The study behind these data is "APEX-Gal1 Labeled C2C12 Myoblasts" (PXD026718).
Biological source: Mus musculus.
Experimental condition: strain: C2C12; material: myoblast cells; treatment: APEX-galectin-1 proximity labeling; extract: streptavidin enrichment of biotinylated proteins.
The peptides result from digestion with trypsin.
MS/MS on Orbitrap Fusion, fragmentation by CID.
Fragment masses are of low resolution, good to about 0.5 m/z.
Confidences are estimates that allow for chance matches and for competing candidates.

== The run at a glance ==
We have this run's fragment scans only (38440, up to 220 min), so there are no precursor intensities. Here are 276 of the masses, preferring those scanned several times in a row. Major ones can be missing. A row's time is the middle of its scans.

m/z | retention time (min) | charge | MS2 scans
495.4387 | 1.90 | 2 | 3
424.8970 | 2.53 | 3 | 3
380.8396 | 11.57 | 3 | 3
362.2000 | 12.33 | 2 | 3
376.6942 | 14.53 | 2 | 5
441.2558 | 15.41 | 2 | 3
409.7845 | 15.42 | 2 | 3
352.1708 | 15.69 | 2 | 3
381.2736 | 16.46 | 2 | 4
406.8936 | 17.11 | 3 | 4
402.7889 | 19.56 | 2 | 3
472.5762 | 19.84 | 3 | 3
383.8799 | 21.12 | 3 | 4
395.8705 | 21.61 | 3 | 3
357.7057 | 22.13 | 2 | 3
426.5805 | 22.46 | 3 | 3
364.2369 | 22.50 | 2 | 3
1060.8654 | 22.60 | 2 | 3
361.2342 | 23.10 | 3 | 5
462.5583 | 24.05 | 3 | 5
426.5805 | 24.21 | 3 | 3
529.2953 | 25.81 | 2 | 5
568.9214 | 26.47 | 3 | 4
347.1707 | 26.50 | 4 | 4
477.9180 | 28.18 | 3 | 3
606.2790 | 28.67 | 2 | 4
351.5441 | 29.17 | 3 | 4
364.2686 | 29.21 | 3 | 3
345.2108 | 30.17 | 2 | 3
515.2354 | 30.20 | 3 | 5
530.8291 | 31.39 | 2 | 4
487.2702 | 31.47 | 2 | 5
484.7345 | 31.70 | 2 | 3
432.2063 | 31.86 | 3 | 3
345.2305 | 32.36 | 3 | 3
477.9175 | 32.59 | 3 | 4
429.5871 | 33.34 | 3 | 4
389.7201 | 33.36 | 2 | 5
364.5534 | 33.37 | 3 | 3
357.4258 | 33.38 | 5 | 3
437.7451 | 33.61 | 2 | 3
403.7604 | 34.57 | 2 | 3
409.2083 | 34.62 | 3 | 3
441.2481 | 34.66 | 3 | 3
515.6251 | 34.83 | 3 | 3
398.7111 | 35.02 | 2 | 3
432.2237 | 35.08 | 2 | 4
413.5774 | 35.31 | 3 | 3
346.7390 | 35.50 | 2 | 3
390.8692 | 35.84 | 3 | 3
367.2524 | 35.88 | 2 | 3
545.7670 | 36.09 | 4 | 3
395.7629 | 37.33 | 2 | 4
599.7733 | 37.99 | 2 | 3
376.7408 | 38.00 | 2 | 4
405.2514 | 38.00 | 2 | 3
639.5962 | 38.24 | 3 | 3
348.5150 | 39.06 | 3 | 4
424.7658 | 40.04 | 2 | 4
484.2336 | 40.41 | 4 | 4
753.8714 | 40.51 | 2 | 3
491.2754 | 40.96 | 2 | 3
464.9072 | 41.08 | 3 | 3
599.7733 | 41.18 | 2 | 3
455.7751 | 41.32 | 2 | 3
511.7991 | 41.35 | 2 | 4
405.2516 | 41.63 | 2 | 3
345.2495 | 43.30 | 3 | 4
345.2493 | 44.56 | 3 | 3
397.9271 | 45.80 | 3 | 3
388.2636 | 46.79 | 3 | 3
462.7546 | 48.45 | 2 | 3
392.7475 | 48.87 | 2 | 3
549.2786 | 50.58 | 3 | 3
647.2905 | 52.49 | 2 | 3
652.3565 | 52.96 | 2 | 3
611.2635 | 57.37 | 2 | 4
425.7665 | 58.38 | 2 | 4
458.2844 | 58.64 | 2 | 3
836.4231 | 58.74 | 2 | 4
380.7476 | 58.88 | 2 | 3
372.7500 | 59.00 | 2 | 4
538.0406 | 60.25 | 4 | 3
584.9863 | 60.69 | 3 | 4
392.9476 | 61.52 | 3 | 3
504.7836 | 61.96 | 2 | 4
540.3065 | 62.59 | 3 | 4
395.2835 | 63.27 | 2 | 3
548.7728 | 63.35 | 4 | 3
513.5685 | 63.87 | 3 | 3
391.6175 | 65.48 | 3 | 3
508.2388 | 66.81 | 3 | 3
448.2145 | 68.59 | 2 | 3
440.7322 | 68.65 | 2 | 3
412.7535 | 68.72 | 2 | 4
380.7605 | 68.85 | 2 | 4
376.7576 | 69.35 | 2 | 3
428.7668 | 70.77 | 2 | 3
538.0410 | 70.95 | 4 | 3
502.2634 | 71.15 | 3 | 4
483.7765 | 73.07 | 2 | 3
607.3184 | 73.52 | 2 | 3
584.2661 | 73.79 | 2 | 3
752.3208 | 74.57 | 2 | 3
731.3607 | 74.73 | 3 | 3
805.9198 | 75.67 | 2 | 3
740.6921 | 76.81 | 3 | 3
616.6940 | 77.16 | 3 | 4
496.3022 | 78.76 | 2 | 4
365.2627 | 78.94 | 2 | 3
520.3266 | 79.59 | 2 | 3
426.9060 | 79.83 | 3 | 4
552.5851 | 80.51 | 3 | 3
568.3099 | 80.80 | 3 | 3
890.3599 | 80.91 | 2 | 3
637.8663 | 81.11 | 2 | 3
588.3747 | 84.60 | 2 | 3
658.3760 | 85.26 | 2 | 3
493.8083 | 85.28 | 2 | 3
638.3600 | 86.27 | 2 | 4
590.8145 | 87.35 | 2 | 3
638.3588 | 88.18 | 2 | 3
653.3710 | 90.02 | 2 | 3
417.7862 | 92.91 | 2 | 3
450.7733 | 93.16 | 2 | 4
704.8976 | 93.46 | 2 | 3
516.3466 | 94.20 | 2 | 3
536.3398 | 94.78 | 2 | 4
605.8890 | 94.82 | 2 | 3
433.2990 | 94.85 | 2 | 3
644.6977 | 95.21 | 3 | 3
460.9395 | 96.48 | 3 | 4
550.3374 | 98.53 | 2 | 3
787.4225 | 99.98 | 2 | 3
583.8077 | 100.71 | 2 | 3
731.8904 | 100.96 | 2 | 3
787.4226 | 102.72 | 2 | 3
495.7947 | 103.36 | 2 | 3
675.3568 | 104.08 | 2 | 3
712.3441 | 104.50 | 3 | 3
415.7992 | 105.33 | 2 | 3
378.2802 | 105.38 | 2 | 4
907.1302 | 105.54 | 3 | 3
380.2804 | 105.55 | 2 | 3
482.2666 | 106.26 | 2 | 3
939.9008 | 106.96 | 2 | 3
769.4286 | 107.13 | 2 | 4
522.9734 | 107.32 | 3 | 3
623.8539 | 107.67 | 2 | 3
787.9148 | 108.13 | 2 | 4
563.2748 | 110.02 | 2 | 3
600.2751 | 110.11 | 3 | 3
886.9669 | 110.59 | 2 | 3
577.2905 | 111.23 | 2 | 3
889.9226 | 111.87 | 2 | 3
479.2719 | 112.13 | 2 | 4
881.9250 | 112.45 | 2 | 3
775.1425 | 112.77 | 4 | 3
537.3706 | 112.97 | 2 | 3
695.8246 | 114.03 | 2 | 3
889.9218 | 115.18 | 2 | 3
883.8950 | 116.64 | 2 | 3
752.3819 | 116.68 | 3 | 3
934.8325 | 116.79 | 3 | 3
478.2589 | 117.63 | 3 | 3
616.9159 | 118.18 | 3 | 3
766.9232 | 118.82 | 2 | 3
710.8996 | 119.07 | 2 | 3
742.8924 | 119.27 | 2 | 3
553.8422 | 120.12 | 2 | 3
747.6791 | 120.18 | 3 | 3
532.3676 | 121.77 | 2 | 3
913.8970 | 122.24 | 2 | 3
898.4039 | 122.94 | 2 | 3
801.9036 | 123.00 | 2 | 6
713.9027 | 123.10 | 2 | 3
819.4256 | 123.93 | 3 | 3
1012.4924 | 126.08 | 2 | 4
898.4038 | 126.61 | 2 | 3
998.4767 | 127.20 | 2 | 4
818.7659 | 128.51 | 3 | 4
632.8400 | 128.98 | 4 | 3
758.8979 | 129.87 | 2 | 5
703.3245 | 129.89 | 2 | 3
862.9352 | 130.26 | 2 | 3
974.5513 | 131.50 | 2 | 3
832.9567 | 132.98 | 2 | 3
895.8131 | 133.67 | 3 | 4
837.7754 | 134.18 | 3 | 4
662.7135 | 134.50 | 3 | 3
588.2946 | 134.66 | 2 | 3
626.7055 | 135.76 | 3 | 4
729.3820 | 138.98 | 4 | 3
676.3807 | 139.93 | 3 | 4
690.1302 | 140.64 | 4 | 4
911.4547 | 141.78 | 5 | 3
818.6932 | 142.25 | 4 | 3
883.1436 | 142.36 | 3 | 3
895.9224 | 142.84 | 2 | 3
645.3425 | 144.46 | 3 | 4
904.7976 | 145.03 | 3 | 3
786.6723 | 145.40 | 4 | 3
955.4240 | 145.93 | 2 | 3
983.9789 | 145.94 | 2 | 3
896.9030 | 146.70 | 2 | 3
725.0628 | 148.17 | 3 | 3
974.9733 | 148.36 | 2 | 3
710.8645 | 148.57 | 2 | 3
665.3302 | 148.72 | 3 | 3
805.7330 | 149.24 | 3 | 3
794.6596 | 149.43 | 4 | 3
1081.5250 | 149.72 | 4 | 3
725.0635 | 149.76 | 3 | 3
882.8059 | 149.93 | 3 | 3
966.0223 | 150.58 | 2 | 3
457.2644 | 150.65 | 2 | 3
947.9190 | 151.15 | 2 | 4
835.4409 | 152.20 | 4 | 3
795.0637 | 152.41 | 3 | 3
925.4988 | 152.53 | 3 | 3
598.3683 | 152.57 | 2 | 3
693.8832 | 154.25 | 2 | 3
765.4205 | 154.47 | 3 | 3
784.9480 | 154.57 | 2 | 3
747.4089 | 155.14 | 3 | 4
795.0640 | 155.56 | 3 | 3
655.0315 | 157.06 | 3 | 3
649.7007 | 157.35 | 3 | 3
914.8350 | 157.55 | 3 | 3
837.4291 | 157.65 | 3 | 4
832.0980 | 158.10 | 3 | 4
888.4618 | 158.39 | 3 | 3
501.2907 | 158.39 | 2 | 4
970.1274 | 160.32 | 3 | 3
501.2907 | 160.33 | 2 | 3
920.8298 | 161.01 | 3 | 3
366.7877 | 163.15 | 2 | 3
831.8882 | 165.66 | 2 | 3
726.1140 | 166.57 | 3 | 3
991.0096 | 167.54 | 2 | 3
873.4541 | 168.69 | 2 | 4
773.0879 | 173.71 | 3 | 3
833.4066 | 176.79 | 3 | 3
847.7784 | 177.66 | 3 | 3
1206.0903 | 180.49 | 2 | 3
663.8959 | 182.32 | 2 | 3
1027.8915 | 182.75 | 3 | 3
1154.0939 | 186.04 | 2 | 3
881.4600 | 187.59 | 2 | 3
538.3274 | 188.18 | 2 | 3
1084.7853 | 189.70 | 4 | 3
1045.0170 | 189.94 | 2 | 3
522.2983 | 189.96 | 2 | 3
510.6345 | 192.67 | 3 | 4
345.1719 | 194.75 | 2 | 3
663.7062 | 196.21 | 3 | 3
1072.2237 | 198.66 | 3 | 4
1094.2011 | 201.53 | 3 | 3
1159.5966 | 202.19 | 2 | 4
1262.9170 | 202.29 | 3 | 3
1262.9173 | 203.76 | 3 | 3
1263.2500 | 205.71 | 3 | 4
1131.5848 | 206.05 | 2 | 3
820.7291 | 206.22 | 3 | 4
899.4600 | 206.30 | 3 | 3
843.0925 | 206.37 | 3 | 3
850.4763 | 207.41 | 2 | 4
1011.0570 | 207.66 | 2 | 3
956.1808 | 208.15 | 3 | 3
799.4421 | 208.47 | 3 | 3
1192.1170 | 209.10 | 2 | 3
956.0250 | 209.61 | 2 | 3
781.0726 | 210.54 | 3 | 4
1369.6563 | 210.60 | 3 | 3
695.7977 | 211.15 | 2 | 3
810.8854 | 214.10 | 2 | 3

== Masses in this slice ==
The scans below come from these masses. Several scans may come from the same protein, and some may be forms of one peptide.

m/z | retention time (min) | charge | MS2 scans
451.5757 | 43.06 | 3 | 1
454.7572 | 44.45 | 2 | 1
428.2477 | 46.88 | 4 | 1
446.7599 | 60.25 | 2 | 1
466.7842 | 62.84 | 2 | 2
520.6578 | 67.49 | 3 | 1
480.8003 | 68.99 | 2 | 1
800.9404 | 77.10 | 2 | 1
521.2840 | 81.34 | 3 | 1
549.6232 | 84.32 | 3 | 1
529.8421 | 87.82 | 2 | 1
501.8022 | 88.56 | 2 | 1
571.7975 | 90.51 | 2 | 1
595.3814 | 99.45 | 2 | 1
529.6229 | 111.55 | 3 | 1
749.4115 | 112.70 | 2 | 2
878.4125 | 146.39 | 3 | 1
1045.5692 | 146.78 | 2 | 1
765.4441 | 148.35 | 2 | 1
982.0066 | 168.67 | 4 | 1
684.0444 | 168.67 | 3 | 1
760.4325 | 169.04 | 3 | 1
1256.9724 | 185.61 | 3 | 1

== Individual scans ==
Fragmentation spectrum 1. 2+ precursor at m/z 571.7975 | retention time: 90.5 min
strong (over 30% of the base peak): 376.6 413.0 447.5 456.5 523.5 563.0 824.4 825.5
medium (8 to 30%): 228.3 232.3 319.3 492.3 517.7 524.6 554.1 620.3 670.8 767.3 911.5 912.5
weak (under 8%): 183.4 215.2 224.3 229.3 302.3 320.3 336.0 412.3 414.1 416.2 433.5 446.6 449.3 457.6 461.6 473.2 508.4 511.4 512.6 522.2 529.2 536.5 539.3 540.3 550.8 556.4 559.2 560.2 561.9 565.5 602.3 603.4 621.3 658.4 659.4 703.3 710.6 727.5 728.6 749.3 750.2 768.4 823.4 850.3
Likeliest peptide: AC[+57.0215]SPGFFK[+229.1629], probability 99%
Assignments: 232.3 -> b2+ | 319.3 -> b3+ | 376.6 -> y1+ | 413.0 -> y5++ | 447.5 -> y6-H2O++ | 456.5 -> y6++ | 473.2 -> b5+ | 523.5 -> y2+ | 524.6 -> y2+ iso1 | 536.5 -> y7++ | 563.0 -> precursor-H2O++ | 602.3 -> b6-H2O+ | 603.4 -> b6-H2O+ iso1 | 620.3 -> b6+ | 621.3 -> b6+ iso1 | 670.8 -> y3+ | 710.6 -> y4-NH3+ | 727.5 -> y4+ | 728.6 -> y4+ iso1 | 749.3 -> b7-H2O+ | 750.2 -> b7-H2O+ iso1 | 767.3 -> b7+ | 768.4 -> b7+ iso1 | 824.4 -> y5+ | 825.5 -> y5+ iso1 | 911.5 -> y6+ | 912.5 -> y6+ iso1

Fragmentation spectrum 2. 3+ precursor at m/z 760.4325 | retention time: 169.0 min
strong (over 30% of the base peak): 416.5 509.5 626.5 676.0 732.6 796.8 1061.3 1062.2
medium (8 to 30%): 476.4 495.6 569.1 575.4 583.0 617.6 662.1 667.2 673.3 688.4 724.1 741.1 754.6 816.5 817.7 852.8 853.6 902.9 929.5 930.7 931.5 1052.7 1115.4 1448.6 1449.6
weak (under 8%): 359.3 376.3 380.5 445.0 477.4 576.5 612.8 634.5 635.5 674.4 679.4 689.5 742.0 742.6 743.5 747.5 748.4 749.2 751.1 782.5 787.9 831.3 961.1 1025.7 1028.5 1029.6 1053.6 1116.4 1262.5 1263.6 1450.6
Likeliest peptide: [+229.1629]-EK[+229.1629]DGEFSVLQLVGMLR, probability 99%
Assignments: 359.3 -> b1+ | 416.5 -> b3++ | 445.0 -> b4++ | 476.4 -> y4+ | 477.4 -> y4+ iso1 | 509.5 -> b5++ | 575.4 -> y5+ | 576.5 -> y5+ iso1 | 583.0 -> b6++ | 626.5 -> b7++ | 667.2 -> b8-H2O++ | 676.0 -> b8++ | 688.4 -> y6+ | 689.5 -> y6+ iso1 | 732.6 -> b9++ | 754.6 -> precursor-H2O+++ | 782.5 -> y14++ | 796.8 -> b10++ | 816.5 -> y7+ | 817.7 -> y7+ iso1 | 902.9 -> b12++ | 929.5 -> y8+ | 961.1 -> y15++

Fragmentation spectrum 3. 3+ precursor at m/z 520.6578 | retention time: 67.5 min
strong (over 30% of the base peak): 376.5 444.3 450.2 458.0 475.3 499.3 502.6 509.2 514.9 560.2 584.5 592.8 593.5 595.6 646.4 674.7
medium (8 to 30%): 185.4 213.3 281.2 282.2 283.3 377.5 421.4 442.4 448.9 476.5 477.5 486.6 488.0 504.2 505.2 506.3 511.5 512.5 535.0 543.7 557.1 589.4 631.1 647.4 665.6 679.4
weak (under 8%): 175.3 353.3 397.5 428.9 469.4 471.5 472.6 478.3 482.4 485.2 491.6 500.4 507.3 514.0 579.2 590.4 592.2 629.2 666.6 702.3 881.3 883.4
Likeliest peptide: VLSAADK[+229.1629]GNVK[+229.1629], probability 99%
Assignments: 213.3 -> b2+ | 282.2 -> b3-H2O+ | 353.3 -> b4-H2O+ | 376.5 -> y1+ | 377.5 -> y1+ iso1 | 397.5 -> y7+++ | 442.4 -> b5+ | 448.9 -> b7-H2O++ | 450.2 -> y9+++ | 458.0 -> b7++ | 475.3 -> y2+ | 476.5 -> y2+ iso1 | 477.5 -> b8-H2O++ | 486.6 -> b8++ | 488.0 -> y10+++ | 502.6 -> y5++ | 514.9 -> precursor-H2O+++ | 543.7 -> b9++ | 560.2 -> y6++ | 589.4 -> y3+ | 590.4 -> y3+ iso1 | 592.8 -> b10++ | 595.6 -> y7++ | 631.1 -> y8++ | 646.4 -> y4+ | 647.4 -> y4+ iso1 | 665.6 -> y9-H2O++ | 674.7 -> y9++

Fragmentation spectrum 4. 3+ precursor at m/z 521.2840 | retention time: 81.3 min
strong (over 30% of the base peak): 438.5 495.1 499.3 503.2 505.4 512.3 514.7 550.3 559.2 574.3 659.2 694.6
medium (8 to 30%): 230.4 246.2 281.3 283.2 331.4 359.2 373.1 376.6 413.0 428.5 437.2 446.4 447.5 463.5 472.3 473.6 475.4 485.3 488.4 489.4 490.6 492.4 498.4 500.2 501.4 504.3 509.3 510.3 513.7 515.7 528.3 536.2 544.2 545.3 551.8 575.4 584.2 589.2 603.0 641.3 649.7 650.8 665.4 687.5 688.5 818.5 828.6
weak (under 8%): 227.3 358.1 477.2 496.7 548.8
Likeliest peptide: K[+229.1629]C[+57.0215]PEMLQSLAR, probability 40% / [+229.1629]-KC[+57.0215]PEMLQSLAR, probability 40%
The doubt is over which residue is modified.
Assignments (best match): 246.2 -> y2+ | 359.2 -> y3+ | 438.5 -> b5++ | 446.4 -> y4+ | 447.5 -> y4+ iso1 | 495.1 -> b6++ | 501.4 -> b2-NH3+ | 559.2 -> b7++ | 574.3 -> y5+ | 575.4 -> y5+ iso1 | 659.2 -> b9++ | 687.5 -> y6+ | 688.5 -> y6+ iso1 | 694.6 -> b10++ | 818.5 -> y7+

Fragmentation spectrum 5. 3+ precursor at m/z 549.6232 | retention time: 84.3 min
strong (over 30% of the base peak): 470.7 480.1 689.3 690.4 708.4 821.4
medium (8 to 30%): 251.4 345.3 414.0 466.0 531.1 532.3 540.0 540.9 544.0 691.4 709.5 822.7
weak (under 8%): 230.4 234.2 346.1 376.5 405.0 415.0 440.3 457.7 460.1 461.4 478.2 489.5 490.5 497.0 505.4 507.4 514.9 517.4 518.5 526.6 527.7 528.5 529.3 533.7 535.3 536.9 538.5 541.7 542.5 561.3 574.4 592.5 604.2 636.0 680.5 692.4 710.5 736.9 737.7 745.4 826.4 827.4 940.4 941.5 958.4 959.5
Likeliest peptide: [+229.1629]-FTTEIHPSC[+57.0215]VAR, probability 99%
Assignments: 345.3 -> y3+ or y6++ | 414.0 -> y7++ | 470.7 -> y8++ | 478.2 -> b2+ | 480.1 -> b6++ | 505.4 -> y4+ | 544.0 -> precursor-H2O+++ | 636.0 -> y11++ | 689.3 -> y6+ | 690.4 -> y6+ iso1 | 708.4 -> b4+ | 709.5 -> b4+ iso1 | 736.9 -> b11++ | 821.4 -> b5+ | 826.4 -> y7+ | 958.4 -> b6+

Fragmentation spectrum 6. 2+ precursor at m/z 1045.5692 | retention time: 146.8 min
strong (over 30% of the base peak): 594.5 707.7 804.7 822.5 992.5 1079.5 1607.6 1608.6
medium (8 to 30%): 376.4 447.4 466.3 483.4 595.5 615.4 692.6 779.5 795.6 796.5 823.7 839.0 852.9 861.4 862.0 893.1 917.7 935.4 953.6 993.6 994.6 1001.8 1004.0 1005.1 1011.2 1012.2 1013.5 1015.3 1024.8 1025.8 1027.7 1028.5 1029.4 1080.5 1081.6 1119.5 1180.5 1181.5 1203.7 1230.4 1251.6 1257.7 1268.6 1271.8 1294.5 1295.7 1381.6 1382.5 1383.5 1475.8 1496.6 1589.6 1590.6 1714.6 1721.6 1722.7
Likeliest peptide: LAALNPESNTSGLDIFAK[+229.1629], probability 99%
Assignments: 447.4 -> y2+ | 466.3 -> b5-NH3+ | 594.5 -> y3+ | 595.5 -> y3+ iso1 | 804.7 -> y13++ | 822.5 -> y5+ | 823.7 -> y5+ iso1 | 861.4 -> y14++ | 935.4 -> y6+ | 953.6 -> y16++ | 992.5 -> y7+ | 993.6 -> y7+ iso1 | 1079.5 -> y8+ | 1180.5 -> y9+ | 1181.5 -> y9+ iso1 | 1251.6 -> b13-NH3+ | 1268.6 -> b13+ | 1294.5 -> y10+ | 1295.7 -> y10+ iso1 | 1381.6 -> y11+ | 1382.5 -> y11+ iso1 | 1383.5 -> b14+ | 1496.6 -> b15+ | 1607.6 -> y13+ | 1608.6 -> y13+ iso1 | 1714.6 -> b17+ | 1721.6 -> y14+ | 1722.7 -> y14+ iso1

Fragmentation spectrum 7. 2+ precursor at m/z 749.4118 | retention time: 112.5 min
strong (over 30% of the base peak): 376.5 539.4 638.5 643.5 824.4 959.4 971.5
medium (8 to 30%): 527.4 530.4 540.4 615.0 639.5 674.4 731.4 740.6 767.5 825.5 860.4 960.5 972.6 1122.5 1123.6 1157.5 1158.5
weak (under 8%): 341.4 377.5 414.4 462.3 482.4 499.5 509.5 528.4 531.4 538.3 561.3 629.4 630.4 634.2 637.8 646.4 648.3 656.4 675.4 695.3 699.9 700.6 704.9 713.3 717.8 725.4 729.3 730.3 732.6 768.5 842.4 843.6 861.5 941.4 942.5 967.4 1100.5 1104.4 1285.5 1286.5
Likeliest peptide: VIGAGEFGEVYK[+229.1629], probability 99%
Assignments: 341.4 -> b4+ | 376.5 -> y1+ | 377.5 -> y1+ iso1 | 527.4 -> b6+ | 528.4 -> b6+ iso1 | 539.4 -> y2+ | 540.4 -> y2+ iso1 | 615.0 -> y9++ | 638.5 -> y3+ | 639.5 -> y3+ iso1 | 643.5 -> y10++ | 646.4 -> a7+ | 656.4 -> b7-H2O+ | 674.4 -> b7+ | 675.4 -> b7+ iso1 | 699.9 -> y11++ | 713.3 -> b8-H2O+ | 731.4 -> b8+ | 732.6 -> b8+ iso1 | 740.6 -> precursor-H2O++ | 767.5 -> y4+ | 768.5 -> y4+ iso1 | 824.4 -> y5+ | 825.5 -> y5+ iso1 | 842.4 -> b9-H2O+ | 860.4 -> b9+ | 861.5 -> b9+ iso1 | 941.4 -> b10-H2O+ | 942.5 -> b10-H2O+ iso1 | 959.4 -> b10+ | 960.5 -> b10+ iso1 | 971.5 -> y6+ | 972.6 -> y6+ iso1 | 1100.5 -> y7+ | 1122.5 -> b11+ | 1123.6 -> b11+ iso1 | 1157.5 -> y8+ | 1158.5 -> y8+ iso1

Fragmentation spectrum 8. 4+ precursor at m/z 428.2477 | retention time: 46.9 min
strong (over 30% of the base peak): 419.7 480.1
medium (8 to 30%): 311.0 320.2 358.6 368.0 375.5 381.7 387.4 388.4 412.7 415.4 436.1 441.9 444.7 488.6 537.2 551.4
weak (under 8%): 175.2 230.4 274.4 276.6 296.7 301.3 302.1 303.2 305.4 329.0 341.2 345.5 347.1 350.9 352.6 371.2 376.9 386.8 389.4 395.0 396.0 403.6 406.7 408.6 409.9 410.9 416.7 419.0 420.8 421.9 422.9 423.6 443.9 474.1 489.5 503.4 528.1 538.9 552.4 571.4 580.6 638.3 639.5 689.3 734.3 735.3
Likeliest peptide: [+229.1629]-KK[+229.1629]GDANSYNVR, probability 65% / K[+229.1629]K[+229.1629]GDANSYNVR, probability 30%
The doubt is over which residue is modified.
Assignments (best match): 274.4 -> y2+ | 358.6 -> b2++ or b6+++ | 368.0 -> y6-H2O++ | 376.9 -> y6++ | 388.4 -> y3+ | 389.4 -> y3+ iso1 | 412.7 -> y7++ | 441.9 -> b8+++ | 444.7 -> b4++ | 480.1 -> b5++ | 537.2 -> b6++ | 551.4 -> y4+ | 552.4 -> y4+ iso1 | 580.6 -> b7++ | 638.3 -> y5+ | 639.5 -> y5+ iso1

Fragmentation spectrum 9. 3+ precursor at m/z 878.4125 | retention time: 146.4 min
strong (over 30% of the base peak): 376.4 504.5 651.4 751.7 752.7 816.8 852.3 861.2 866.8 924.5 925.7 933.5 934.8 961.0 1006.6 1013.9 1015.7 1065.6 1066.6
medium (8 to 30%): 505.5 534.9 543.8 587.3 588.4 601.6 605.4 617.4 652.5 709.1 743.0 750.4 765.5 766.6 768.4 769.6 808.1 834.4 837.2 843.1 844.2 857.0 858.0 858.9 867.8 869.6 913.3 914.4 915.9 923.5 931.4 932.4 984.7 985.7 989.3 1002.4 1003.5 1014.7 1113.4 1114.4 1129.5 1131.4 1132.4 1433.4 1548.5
Likeliest peptide: ETFNLYYAESDVDYGTNFQK[+229.1629], probability 99%
Assignments: 376.4 -> y1+ | 504.5 -> y2+ | 505.5 -> y2+ iso1 | 587.3 -> b5-H2O+ | 605.4 -> b5+ | 651.4 -> y3+ | 652.5 -> y3+ iso1 | 743.0 -> y11-H2O++ | 750.4 -> b6-H2O+ | 751.7 -> y11++ | 765.5 -> y4+ | 766.6 -> y4+ iso1 | 768.4 -> b6+ | 769.6 -> b6+ iso1 | 816.8 -> y12++ | 843.1 -> y13-H2O++ | 852.3 -> y13++ | 866.8 -> y5+ | 867.8 -> y5+ iso1 | 914.4 -> b7-NH3+ | 923.5 -> y6+ | 931.4 -> b7+ | 932.4 -> b7+ iso1 | 933.5 -> y14++ | 934.8 -> b16++ | 1002.4 -> b8+ | 1003.5 -> b8+ iso1 | 1065.6 -> b18++ | 1129.5 -> b19++

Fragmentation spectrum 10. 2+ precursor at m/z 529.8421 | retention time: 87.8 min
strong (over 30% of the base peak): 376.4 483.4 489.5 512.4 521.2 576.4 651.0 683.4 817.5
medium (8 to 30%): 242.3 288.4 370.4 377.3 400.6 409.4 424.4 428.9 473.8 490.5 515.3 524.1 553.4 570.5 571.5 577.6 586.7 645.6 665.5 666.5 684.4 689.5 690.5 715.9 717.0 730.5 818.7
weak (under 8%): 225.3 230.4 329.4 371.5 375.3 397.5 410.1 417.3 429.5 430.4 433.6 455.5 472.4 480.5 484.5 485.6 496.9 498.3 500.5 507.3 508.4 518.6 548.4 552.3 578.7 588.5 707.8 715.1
Likeliest peptide: LQQLSLK[+229.1629], probability 95%
Assignments: 225.3 -> b2-NH3+ | 242.3 -> b2+ | 370.4 -> b3+ | 371.5 -> b3+ iso1 | 376.4 -> y1+ | 377.3 -> y1+ iso1 | 409.4 -> y5++ | 472.4 -> y2-NH3+ | 483.4 -> b4+ | 484.5 -> b4+ iso1 | 489.5 -> y2+ | 490.5 -> y2+ iso1 | 521.2 -> precursor-H2O++ | 552.3 -> b5-H2O+ | 553.4 -> b5-NH3+ | 570.5 -> b5+ | 576.4 -> y3+ | 577.6 -> y3+ iso1 | 665.5 -> b6-H2O+ | 683.4 -> b6+ | 689.5 -> y4+ | 690.5 -> y4+ iso1 | 817.5 -> y5+ | 818.7 -> y5+ iso1

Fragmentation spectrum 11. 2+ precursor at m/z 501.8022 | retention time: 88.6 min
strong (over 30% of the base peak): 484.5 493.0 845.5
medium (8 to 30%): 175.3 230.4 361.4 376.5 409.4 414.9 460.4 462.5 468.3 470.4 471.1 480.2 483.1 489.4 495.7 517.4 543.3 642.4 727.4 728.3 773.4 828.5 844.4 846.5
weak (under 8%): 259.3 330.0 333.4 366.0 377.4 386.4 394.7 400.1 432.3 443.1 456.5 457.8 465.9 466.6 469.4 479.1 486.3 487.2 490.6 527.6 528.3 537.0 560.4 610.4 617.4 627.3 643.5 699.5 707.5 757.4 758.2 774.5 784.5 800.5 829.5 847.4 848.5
Likeliest peptide: [+229.1629]-MVGPLTR, probability 95%
Assignments: 175.3 -> y1+ | 333.4 -> a1+ | 361.4 -> b1+ | 432.3 -> a2+ | 460.4 -> b2+ | 468.3 -> y4-H2O+ | 486.3 -> y4+ | 489.4 -> a3+ | 493.0 -> precursor-H2O++ | 517.4 -> b3+ | 543.3 -> y5+ | 642.4 -> y6+ | 643.5 -> y6+ iso1 | 727.4 -> b5+ | 728.3 -> b5+ iso1 | 828.5 -> b6+ | 829.5 -> b6+ iso1

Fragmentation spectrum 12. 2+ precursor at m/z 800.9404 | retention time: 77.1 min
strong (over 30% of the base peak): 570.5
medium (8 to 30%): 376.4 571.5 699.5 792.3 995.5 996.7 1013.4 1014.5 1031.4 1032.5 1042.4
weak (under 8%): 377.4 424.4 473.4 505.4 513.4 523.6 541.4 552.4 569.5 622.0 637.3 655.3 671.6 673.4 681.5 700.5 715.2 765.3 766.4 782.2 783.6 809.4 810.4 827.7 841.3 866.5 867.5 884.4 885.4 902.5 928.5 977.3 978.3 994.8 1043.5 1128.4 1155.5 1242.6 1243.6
Likeliest peptide: TASVSINQTEPPK[+229.1629], probability 99%
Assignments: 376.4 -> y1+ | 377.4 -> y1+ iso1 | 473.4 -> y2+ | 569.5 -> y8-H2O++ | 570.5 -> y3+ | 571.5 -> y3+ iso1 | 622.0 -> y9++ | 681.5 -> y4-H2O+ | 699.5 -> y4+ | 700.5 -> y4+ iso1 | 715.2 -> y11++ | 792.3 -> precursor-H2O++ | 902.5 -> b9+ | 928.5 -> y6+ | 1013.4 -> b10-H2O+ | 1031.4 -> b10+ | 1032.5 -> b10+ iso1 | 1042.4 -> y7+ | 1043.5 -> y7+ iso1

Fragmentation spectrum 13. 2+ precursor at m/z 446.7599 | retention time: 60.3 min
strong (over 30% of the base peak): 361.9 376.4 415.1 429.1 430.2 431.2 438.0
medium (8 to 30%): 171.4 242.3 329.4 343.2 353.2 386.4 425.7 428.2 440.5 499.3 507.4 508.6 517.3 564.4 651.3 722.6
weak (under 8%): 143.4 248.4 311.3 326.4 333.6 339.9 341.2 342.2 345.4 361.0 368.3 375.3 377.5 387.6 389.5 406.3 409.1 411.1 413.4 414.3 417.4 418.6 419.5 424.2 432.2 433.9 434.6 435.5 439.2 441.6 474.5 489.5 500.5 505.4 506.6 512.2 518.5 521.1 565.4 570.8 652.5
Likeliest peptide: GIASGMK[+229.1629], probability 99%
Assignments: 143.4 -> a2+ | 171.4 -> b2+ | 242.3 -> b3+ | 311.3 -> b4-H2O+ | 329.4 -> b4+ | 361.9 -> y5++ | 368.3 -> b5-H2O+ | 376.4 -> y1+ | 377.5 -> y1+ iso1 | 386.4 -> b5+ | 387.6 -> b5+ iso1 | 438.0 -> precursor-H2O++ | 499.3 -> b6-H2O+ | 500.5 -> b6-H2O+ iso1 | 507.4 -> y2+ | 508.6 -> y2+ iso1 | 517.3 -> b6+ | 518.5 -> b6+ iso1 | 564.4 -> y3+ | 565.4 -> y3+ iso1 | 651.3 -> y4+ | 652.5 -> y4+ iso1 | 722.6 -> y5+

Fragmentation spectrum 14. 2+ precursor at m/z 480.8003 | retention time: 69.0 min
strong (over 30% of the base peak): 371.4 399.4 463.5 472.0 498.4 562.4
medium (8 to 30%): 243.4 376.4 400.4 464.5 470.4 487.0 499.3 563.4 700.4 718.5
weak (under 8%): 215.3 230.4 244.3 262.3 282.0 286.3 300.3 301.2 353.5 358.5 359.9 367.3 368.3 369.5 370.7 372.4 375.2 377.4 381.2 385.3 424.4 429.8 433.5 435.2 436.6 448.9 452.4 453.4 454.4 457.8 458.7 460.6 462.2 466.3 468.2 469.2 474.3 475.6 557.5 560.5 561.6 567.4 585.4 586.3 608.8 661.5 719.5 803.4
Likeliest peptide: LEGVVSK[+229.1629], probability 99%
Assignments: 215.3 -> a2+ | 243.4 -> b2+ | 300.3 -> b3+ | 376.4 -> y1+ | 377.4 -> y1+ iso1 | 381.2 -> b4-H2O+ | 399.4 -> b4+ | 400.4 -> b4+ iso1 | 463.5 -> y2+ | 464.5 -> y2+ iso1 | 470.4 -> a5+ | 472.0 -> precursor-H2O++ | 498.4 -> b5+ | 499.3 -> b5+ iso1 | 562.4 -> y3+ | 563.4 -> y3+ iso1 | 567.4 -> b6-H2O+ | 585.4 -> b6+ | 586.3 -> b6+ iso1 | 661.5 -> y4+ | 700.4 -> y5-H2O+ | 718.5 -> y5+ | 719.5 -> y5+ iso1

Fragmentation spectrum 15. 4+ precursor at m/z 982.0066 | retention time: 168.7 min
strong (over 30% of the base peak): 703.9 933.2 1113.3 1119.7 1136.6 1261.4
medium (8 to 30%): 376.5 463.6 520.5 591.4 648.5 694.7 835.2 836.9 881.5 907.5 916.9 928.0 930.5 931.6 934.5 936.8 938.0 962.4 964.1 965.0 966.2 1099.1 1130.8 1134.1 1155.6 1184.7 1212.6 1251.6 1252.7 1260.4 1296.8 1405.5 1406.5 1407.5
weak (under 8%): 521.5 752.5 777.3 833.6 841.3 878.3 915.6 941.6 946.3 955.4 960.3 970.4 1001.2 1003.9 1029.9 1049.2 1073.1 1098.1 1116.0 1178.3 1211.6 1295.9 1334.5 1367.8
Likeliest peptide: RTEGFSVTLDDLAPDTTYLVQVQALTQEGQGAGSK[+229.1629], probability 90%
Assignments: 376.5 -> y1+ | 463.6 -> y2+ | 520.5 -> y3+ | 521.5 -> y3+ iso1 | 591.4 -> b5+ or y4+ | 648.5 -> y5+ | 703.9 -> b13++ | 833.6 -> y7+ | 915.6 -> y16++ | 962.4 -> y8+ | 1098.1 -> b20++ | 1212.6 -> y21++ | 1367.8 -> b25++

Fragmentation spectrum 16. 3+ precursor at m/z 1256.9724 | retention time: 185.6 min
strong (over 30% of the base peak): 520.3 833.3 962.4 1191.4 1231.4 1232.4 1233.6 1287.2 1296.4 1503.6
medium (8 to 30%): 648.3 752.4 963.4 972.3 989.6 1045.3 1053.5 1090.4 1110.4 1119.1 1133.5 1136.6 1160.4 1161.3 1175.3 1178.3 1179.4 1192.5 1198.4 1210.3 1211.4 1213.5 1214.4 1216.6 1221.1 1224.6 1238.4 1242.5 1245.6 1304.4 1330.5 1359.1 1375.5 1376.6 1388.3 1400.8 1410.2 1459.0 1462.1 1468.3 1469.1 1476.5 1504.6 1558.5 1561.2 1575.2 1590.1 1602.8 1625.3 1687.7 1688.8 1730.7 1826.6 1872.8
Compared with scan 15, the neutral mass is about 156.10 Da lighter. Recurring here: scan 15's y3+, y5+, y7+ and y8+.
Likeliest peptide: TEGFSVTLDDLAPDTTYLVQVQALTQEGQGAGSK[+229.1629], probability 99%
Assignments: 520.3 -> y3+ | 648.3 -> y5+ | 752.4 -> y13++ | 833.3 -> y7+ | 962.4 -> y8+ | 963.4 -> y8+ iso1 | 972.3 -> y17++ | 1053.5 -> y18++ | 1090.4 -> y9+ | 1133.5 -> b21++ | 1160.4 -> b11-H2O+ | 1161.3 -> b11-H2O+ iso1 | 1178.3 -> b11+ | 1179.4 -> b11+ iso1 | 1191.4 -> y10+ | 1192.5 -> y10+ iso1 | 1231.4 -> b12-H2O+ | 1232.4 -> b12-H2O+ iso1 | 1287.2 -> y23-H2O++ | 1296.4 -> y23++ | 1304.4 -> y11+ | 1375.5 -> y12+ | 1376.6 -> y12+ iso1 | 1410.2 -> y25++ | 1503.6 -> y13+ | 1504.6 -> y13+ iso1 | 1561.2 -> b29++ | 1575.2 -> y28++ | 1590.1 -> b30++ | 1602.8 -> y14+ | 1625.3 -> b31++ | 1730.7 -> y15+ | 1826.6 -> b17+

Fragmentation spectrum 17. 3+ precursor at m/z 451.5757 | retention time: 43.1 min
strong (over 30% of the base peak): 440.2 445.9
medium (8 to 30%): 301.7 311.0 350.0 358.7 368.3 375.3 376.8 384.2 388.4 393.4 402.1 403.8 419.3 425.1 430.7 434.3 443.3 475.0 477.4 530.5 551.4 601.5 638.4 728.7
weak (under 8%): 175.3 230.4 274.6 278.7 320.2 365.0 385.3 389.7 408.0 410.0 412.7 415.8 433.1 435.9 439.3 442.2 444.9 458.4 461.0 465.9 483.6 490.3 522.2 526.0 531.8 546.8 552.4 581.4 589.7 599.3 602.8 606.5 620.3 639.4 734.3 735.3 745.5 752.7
Likeliest peptide: K[+229.1629]GDANSYNVR, probability 70%
Assignments: 175.3 -> y1+ | 358.7 -> b5++ | 376.8 -> y6++ | 388.4 -> y3+ | 402.1 -> b6++ | 445.9 -> precursor-H2O+++ | 530.5 -> b3+ | 551.4 -> y4+ | 552.4 -> y4+ iso1 | 601.5 -> b4+ | 638.4 -> y5+ | 639.4 -> y5+ iso1

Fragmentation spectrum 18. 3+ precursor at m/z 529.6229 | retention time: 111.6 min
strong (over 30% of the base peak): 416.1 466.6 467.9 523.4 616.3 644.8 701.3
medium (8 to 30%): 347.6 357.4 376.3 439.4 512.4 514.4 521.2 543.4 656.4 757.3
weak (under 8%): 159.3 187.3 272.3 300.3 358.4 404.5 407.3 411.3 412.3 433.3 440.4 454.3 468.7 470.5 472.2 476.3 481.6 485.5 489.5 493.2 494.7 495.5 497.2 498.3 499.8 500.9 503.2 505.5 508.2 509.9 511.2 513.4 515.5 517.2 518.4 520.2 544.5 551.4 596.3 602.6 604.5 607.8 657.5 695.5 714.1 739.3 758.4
Likeliest peptide: GELGWLTHPYGK[+229.1629], probability 99%
Assignments: 187.3 -> b2+ | 300.3 -> b3+ | 347.6 -> y4++ | 357.4 -> b4+ | 376.3 -> y1+ | 416.1 -> y5++ | 433.3 -> y2+ | 466.6 -> y6++ | 467.9 -> y10+++ | 543.4 -> b5+ | 544.5 -> b5+ iso1 | 596.3 -> y3+ | 616.3 -> y8++ | 644.8 -> y9++ | 656.4 -> b6+ | 657.5 -> b6+ iso1 | 701.3 -> y10++

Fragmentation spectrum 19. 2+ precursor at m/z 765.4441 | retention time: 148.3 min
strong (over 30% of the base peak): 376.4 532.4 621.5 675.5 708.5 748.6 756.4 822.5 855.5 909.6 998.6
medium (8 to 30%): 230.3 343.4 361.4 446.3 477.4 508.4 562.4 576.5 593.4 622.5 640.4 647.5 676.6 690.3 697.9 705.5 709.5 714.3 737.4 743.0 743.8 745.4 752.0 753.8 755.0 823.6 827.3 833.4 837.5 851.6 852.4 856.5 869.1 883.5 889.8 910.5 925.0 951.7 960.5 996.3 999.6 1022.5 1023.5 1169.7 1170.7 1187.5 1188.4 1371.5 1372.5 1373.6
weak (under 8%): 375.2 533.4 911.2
Likeliest peptide: [+229.1629]-MFLSFPTTK[+229.1629], probability 99%
Assignments: 361.4 -> b1+ | 376.4 -> y1+ | 477.4 -> y2+ | 508.4 -> b2+ | 593.4 -> a3+ | 621.5 -> b3+ | 622.5 -> b3+ iso1 | 675.5 -> y4+ | 676.6 -> y4+ iso1 | 708.5 -> b4+ | 709.5 -> b4+ iso1 | 756.4 -> precursor-H2O++ | 822.5 -> y5+ | 823.6 -> y5+ iso1 | 837.5 -> b5-H2O+ | 855.5 -> b5+ | 856.5 -> b5+ iso1 | 909.6 -> y6+ | 910.5 -> y6+ iso1 | 1022.5 -> y7+ | 1023.5 -> y7+ iso1 | 1169.7 -> y8+ | 1170.7 -> y8+ iso1

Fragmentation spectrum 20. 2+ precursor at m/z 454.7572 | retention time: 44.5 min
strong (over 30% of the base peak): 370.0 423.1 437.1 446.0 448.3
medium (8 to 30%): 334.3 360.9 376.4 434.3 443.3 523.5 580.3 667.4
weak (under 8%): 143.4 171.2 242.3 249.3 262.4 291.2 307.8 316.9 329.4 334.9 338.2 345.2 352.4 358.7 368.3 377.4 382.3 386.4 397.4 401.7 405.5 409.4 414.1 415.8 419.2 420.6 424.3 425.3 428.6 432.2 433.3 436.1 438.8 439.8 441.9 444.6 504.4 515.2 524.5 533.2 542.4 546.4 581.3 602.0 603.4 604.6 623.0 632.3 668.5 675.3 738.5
Compared with scan 13, the neutral mass is about 15.99 Da heavier. Shared peaks include scan 13's b2+, b3+, b4+, b5+ and y1+. Shifted by that mass: that scan's b6+ to 533.2, y2+ to 523.5, y3+ to 580.3, y4+ to 667.4, y5+ to 738.5.
Likeliest peptide: GIASGM[+15.9949]K[+229.1629], probability 95%
Assignments: 171.2 -> b2+ | 242.3 -> b3+ | 329.4 -> b4+ | 334.3 -> y4++ | 360.9 -> y5-H2O++ | 368.3 -> b5-H2O+ | 370.0 -> y5++ | 376.4 -> y1+ | 377.4 -> y1+ iso1 | 386.4 -> b5+ | 446.0 -> precursor-H2O++ | 515.2 -> b6-H2O+ | 523.5 -> y2+ | 524.5 -> y2+ iso1 | 533.2 -> b6+ | 580.3 -> y3+ | 581.3 -> y3+ iso1 | 667.4 -> y4+ | 668.5 -> y4+ iso1 | 738.5 -> y5+

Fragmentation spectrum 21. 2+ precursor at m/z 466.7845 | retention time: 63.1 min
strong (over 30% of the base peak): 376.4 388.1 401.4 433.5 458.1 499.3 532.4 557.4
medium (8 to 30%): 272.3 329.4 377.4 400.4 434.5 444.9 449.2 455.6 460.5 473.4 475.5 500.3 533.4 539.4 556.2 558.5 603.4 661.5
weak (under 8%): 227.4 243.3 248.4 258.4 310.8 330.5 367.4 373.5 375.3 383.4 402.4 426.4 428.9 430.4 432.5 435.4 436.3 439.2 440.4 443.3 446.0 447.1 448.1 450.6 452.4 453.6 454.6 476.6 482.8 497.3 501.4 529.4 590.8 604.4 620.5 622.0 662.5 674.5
Likeliest peptide: SAIEGVK[+229.1629], probability 95%
Assignments: 272.3 -> b3+ | 376.4 -> y1+ | 377.4 -> y1+ iso1 | 388.1 -> y5++ | 401.4 -> b4+ | 402.4 -> b4+ iso1 | 440.4 -> b5-H2O+ | 458.1 -> precursor-H2O++ | 475.5 -> y2+ | 476.6 -> y2+ iso1 | 532.4 -> y3+ | 533.4 -> y3+ iso1 | 539.4 -> b6-H2O+ | 557.4 -> b6+ | 558.5 -> b6+ iso1 | 661.5 -> y4+ | 662.5 -> y4+ iso1

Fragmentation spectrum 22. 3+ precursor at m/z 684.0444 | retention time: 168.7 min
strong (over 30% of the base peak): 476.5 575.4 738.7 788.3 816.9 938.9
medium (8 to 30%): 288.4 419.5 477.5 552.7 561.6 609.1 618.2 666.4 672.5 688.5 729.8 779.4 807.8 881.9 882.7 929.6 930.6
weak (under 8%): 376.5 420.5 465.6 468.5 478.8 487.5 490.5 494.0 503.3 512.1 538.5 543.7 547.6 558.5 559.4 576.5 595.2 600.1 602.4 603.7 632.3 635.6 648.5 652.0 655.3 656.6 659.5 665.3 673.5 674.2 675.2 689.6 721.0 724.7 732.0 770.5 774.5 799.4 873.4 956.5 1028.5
Relative to scan 2, the neutral mass is about 229.16 Da lighter. The peaks in common include scan 2's y4+, y5+ and y6+. Moved by the same mass, divided by the ion's charge: that scan's b8++ to 561.6, b9++ to 618.2, b12++ to 788.3.
Likeliest peptide: EK[+229.1629]DGEFSVLQLVGMLR, probability 99%
Assignments: 288.4 -> y2+ | 419.5 -> y3+ | 420.5 -> y3+ iso1 | 465.6 -> y8++ | 476.5 -> y4+ | 477.5 -> y4+ iso1 | 487.5 -> b2+ | 552.7 -> b8-H2O++ | 561.6 -> b8++ | 575.4 -> y5+ | 576.5 -> y5+ iso1 | 602.4 -> b3+ | 609.1 -> b9-H2O++ | 618.2 -> b9++ | 632.3 -> y11++ | 659.5 -> b4+ | 688.5 -> y6+ | 689.6 -> y6+ iso1 | 729.8 -> b11-H2O++ | 738.7 -> b11++ | 770.5 -> b5-H2O+ | 779.4 -> b12-H2O++ | 788.3 -> b12++ | 807.8 -> b13-H2O++ | 816.9 -> b13++ or y7+ | 881.9 -> b14++ | 929.6 -> y8+ or b15-H2O++ | 938.9 -> b15++

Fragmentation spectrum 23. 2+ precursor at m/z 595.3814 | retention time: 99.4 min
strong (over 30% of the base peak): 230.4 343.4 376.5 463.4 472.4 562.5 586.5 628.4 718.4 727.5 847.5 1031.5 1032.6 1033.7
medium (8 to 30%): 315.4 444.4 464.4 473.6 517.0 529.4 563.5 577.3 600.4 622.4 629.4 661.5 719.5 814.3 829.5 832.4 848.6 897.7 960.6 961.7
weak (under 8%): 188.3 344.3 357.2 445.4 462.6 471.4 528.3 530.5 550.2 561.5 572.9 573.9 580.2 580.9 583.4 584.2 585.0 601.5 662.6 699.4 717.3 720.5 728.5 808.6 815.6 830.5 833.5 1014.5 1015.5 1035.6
Compared with scan 14, this peptide measures about 229.16 Da heavier. The peaks in common include that scan's y1+, y2+, y3+, y4+ and y5+. Shifted by that mass: that scan's b2+ to 472.4, b3+ to 529.4, b4+ to 628.4, b5+ to 727.5.
Likeliest peptide: [+229.1629]-LEGVVSK[+229.1629], probability 99%
Assignments: 315.4 -> a1+ | 343.4 -> b1+ | 376.5 -> y1+ | 444.4 -> a2+ | 463.4 -> y2+ | 464.4 -> y2+ iso1 | 472.4 -> b2+ | 473.6 -> b2+ iso1 | 529.4 -> b3+ | 530.5 -> b3+ iso1 | 562.5 -> y3+ | 563.5 -> y3+ iso1 | 586.5 -> precursor-H2O++ | 600.4 -> a4+ | 628.4 -> b4+ | 629.4 -> b4+ iso1 | 661.5 -> y4+ | 662.6 -> y4+ iso1 | 718.4 -> y5+ | 719.5 -> y5+ iso1 | 727.5 -> b5+ | 728.5 -> b5+ iso1 | 847.5 -> y6+ | 848.6 -> y6+ iso1

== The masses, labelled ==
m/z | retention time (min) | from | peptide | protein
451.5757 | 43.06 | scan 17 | K[+229.1629]GDANSYNVR (uncertain) | Epha2, if the peptide is right
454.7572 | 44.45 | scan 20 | GIASGM[+15.9949]K[+229.1629] | Epha2 (or a close relative)
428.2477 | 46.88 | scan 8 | [+229.1629]-KK[+229.1629]GDANSYNVR (site uncertain) | Epha2
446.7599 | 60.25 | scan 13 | GIASGMK[+229.1629] | Epha2 (or a close relative)
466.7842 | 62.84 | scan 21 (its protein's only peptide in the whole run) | SAIEGVK[+229.1629] | Chrna1 (rests on one peptide)
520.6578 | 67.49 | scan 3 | VLSAADK[+229.1629]GNVK[+229.1629] | HBA of Bos taurus (or a close relative), a contaminant
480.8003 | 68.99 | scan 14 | LEGVVSK[+229.1629] | Epha2
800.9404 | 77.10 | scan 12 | TASVSINQTEPPK[+229.1629] | Epha2
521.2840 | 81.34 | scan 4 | K[+229.1629]C[+57.0215]PEMLQSLAR (only a guess) | Epha2, if the peptide is right
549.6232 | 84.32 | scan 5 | [+229.1629]-FTTEIHPSC[+57.0215]VAR | Epha2
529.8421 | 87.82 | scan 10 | LQQLSLK[+229.1629] | Emilin1
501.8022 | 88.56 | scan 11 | [+229.1629]-MVGPLTR | Epha2
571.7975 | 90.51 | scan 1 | AC[+57.0215]SPGFFK[+229.1629] | Epha2
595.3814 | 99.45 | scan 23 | [+229.1629]-LEGVVSK[+229.1629] | Epha2
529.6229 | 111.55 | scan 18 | GELGWLTHPYGK[+229.1629] | Epha2
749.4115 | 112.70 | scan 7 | VIGAGEFGEVYK[+229.1629] | Epha2 (or a close relative)
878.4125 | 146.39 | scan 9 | ETFNLYYAESDVDYGTNFQK[+229.1629] | Epha2
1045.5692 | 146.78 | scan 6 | LAALNPESNTSGLDIFAK[+229.1629] | Clic1
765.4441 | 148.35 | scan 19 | [+229.1629]-MFLSFPTTK[+229.1629] | HBA of Bos taurus (or a close relative), a contaminant
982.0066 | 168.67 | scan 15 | RTEGFSVTLDDLAPDTTYLVQVQALTQEGQGAGSK[+229.1629] | Epha2
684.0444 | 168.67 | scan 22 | EK[+229.1629]DGEFSVLQLVGMLR | Epha2
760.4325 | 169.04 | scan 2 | [+229.1629]-EK[+229.1629]DGEFSVLQLVGMLR | Epha2
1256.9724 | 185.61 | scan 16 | TEGFSVTLDDLAPDTTYLVQVQALTQEGQGAGSK[+229.1629] | Epha2

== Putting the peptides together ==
- Scans 1, 2, 5, 7, 8, 9, 11, 12, 13, 14, 15, 16, 18, 20, 22 and 23: 13 peptides of Ephrin type-A receptor 2 (Epha2, Q03145). These scans cover residues 38-49, 116-135, 168-174, 276-283, 430-442, 476-521, 605-616, 619-630, 679-685 and 707-729 of its 977 residues. 2 of the peptides could also come from a close relative. Scans 4 and 17 may belong here too.
- Scans 3 and 19: 2 peptides of Hemoglobin subunit alpha (HBA, P01966, Bos taurus), a common contaminant. These scans cover residues 2-12 and 33-41 of its 142 residues.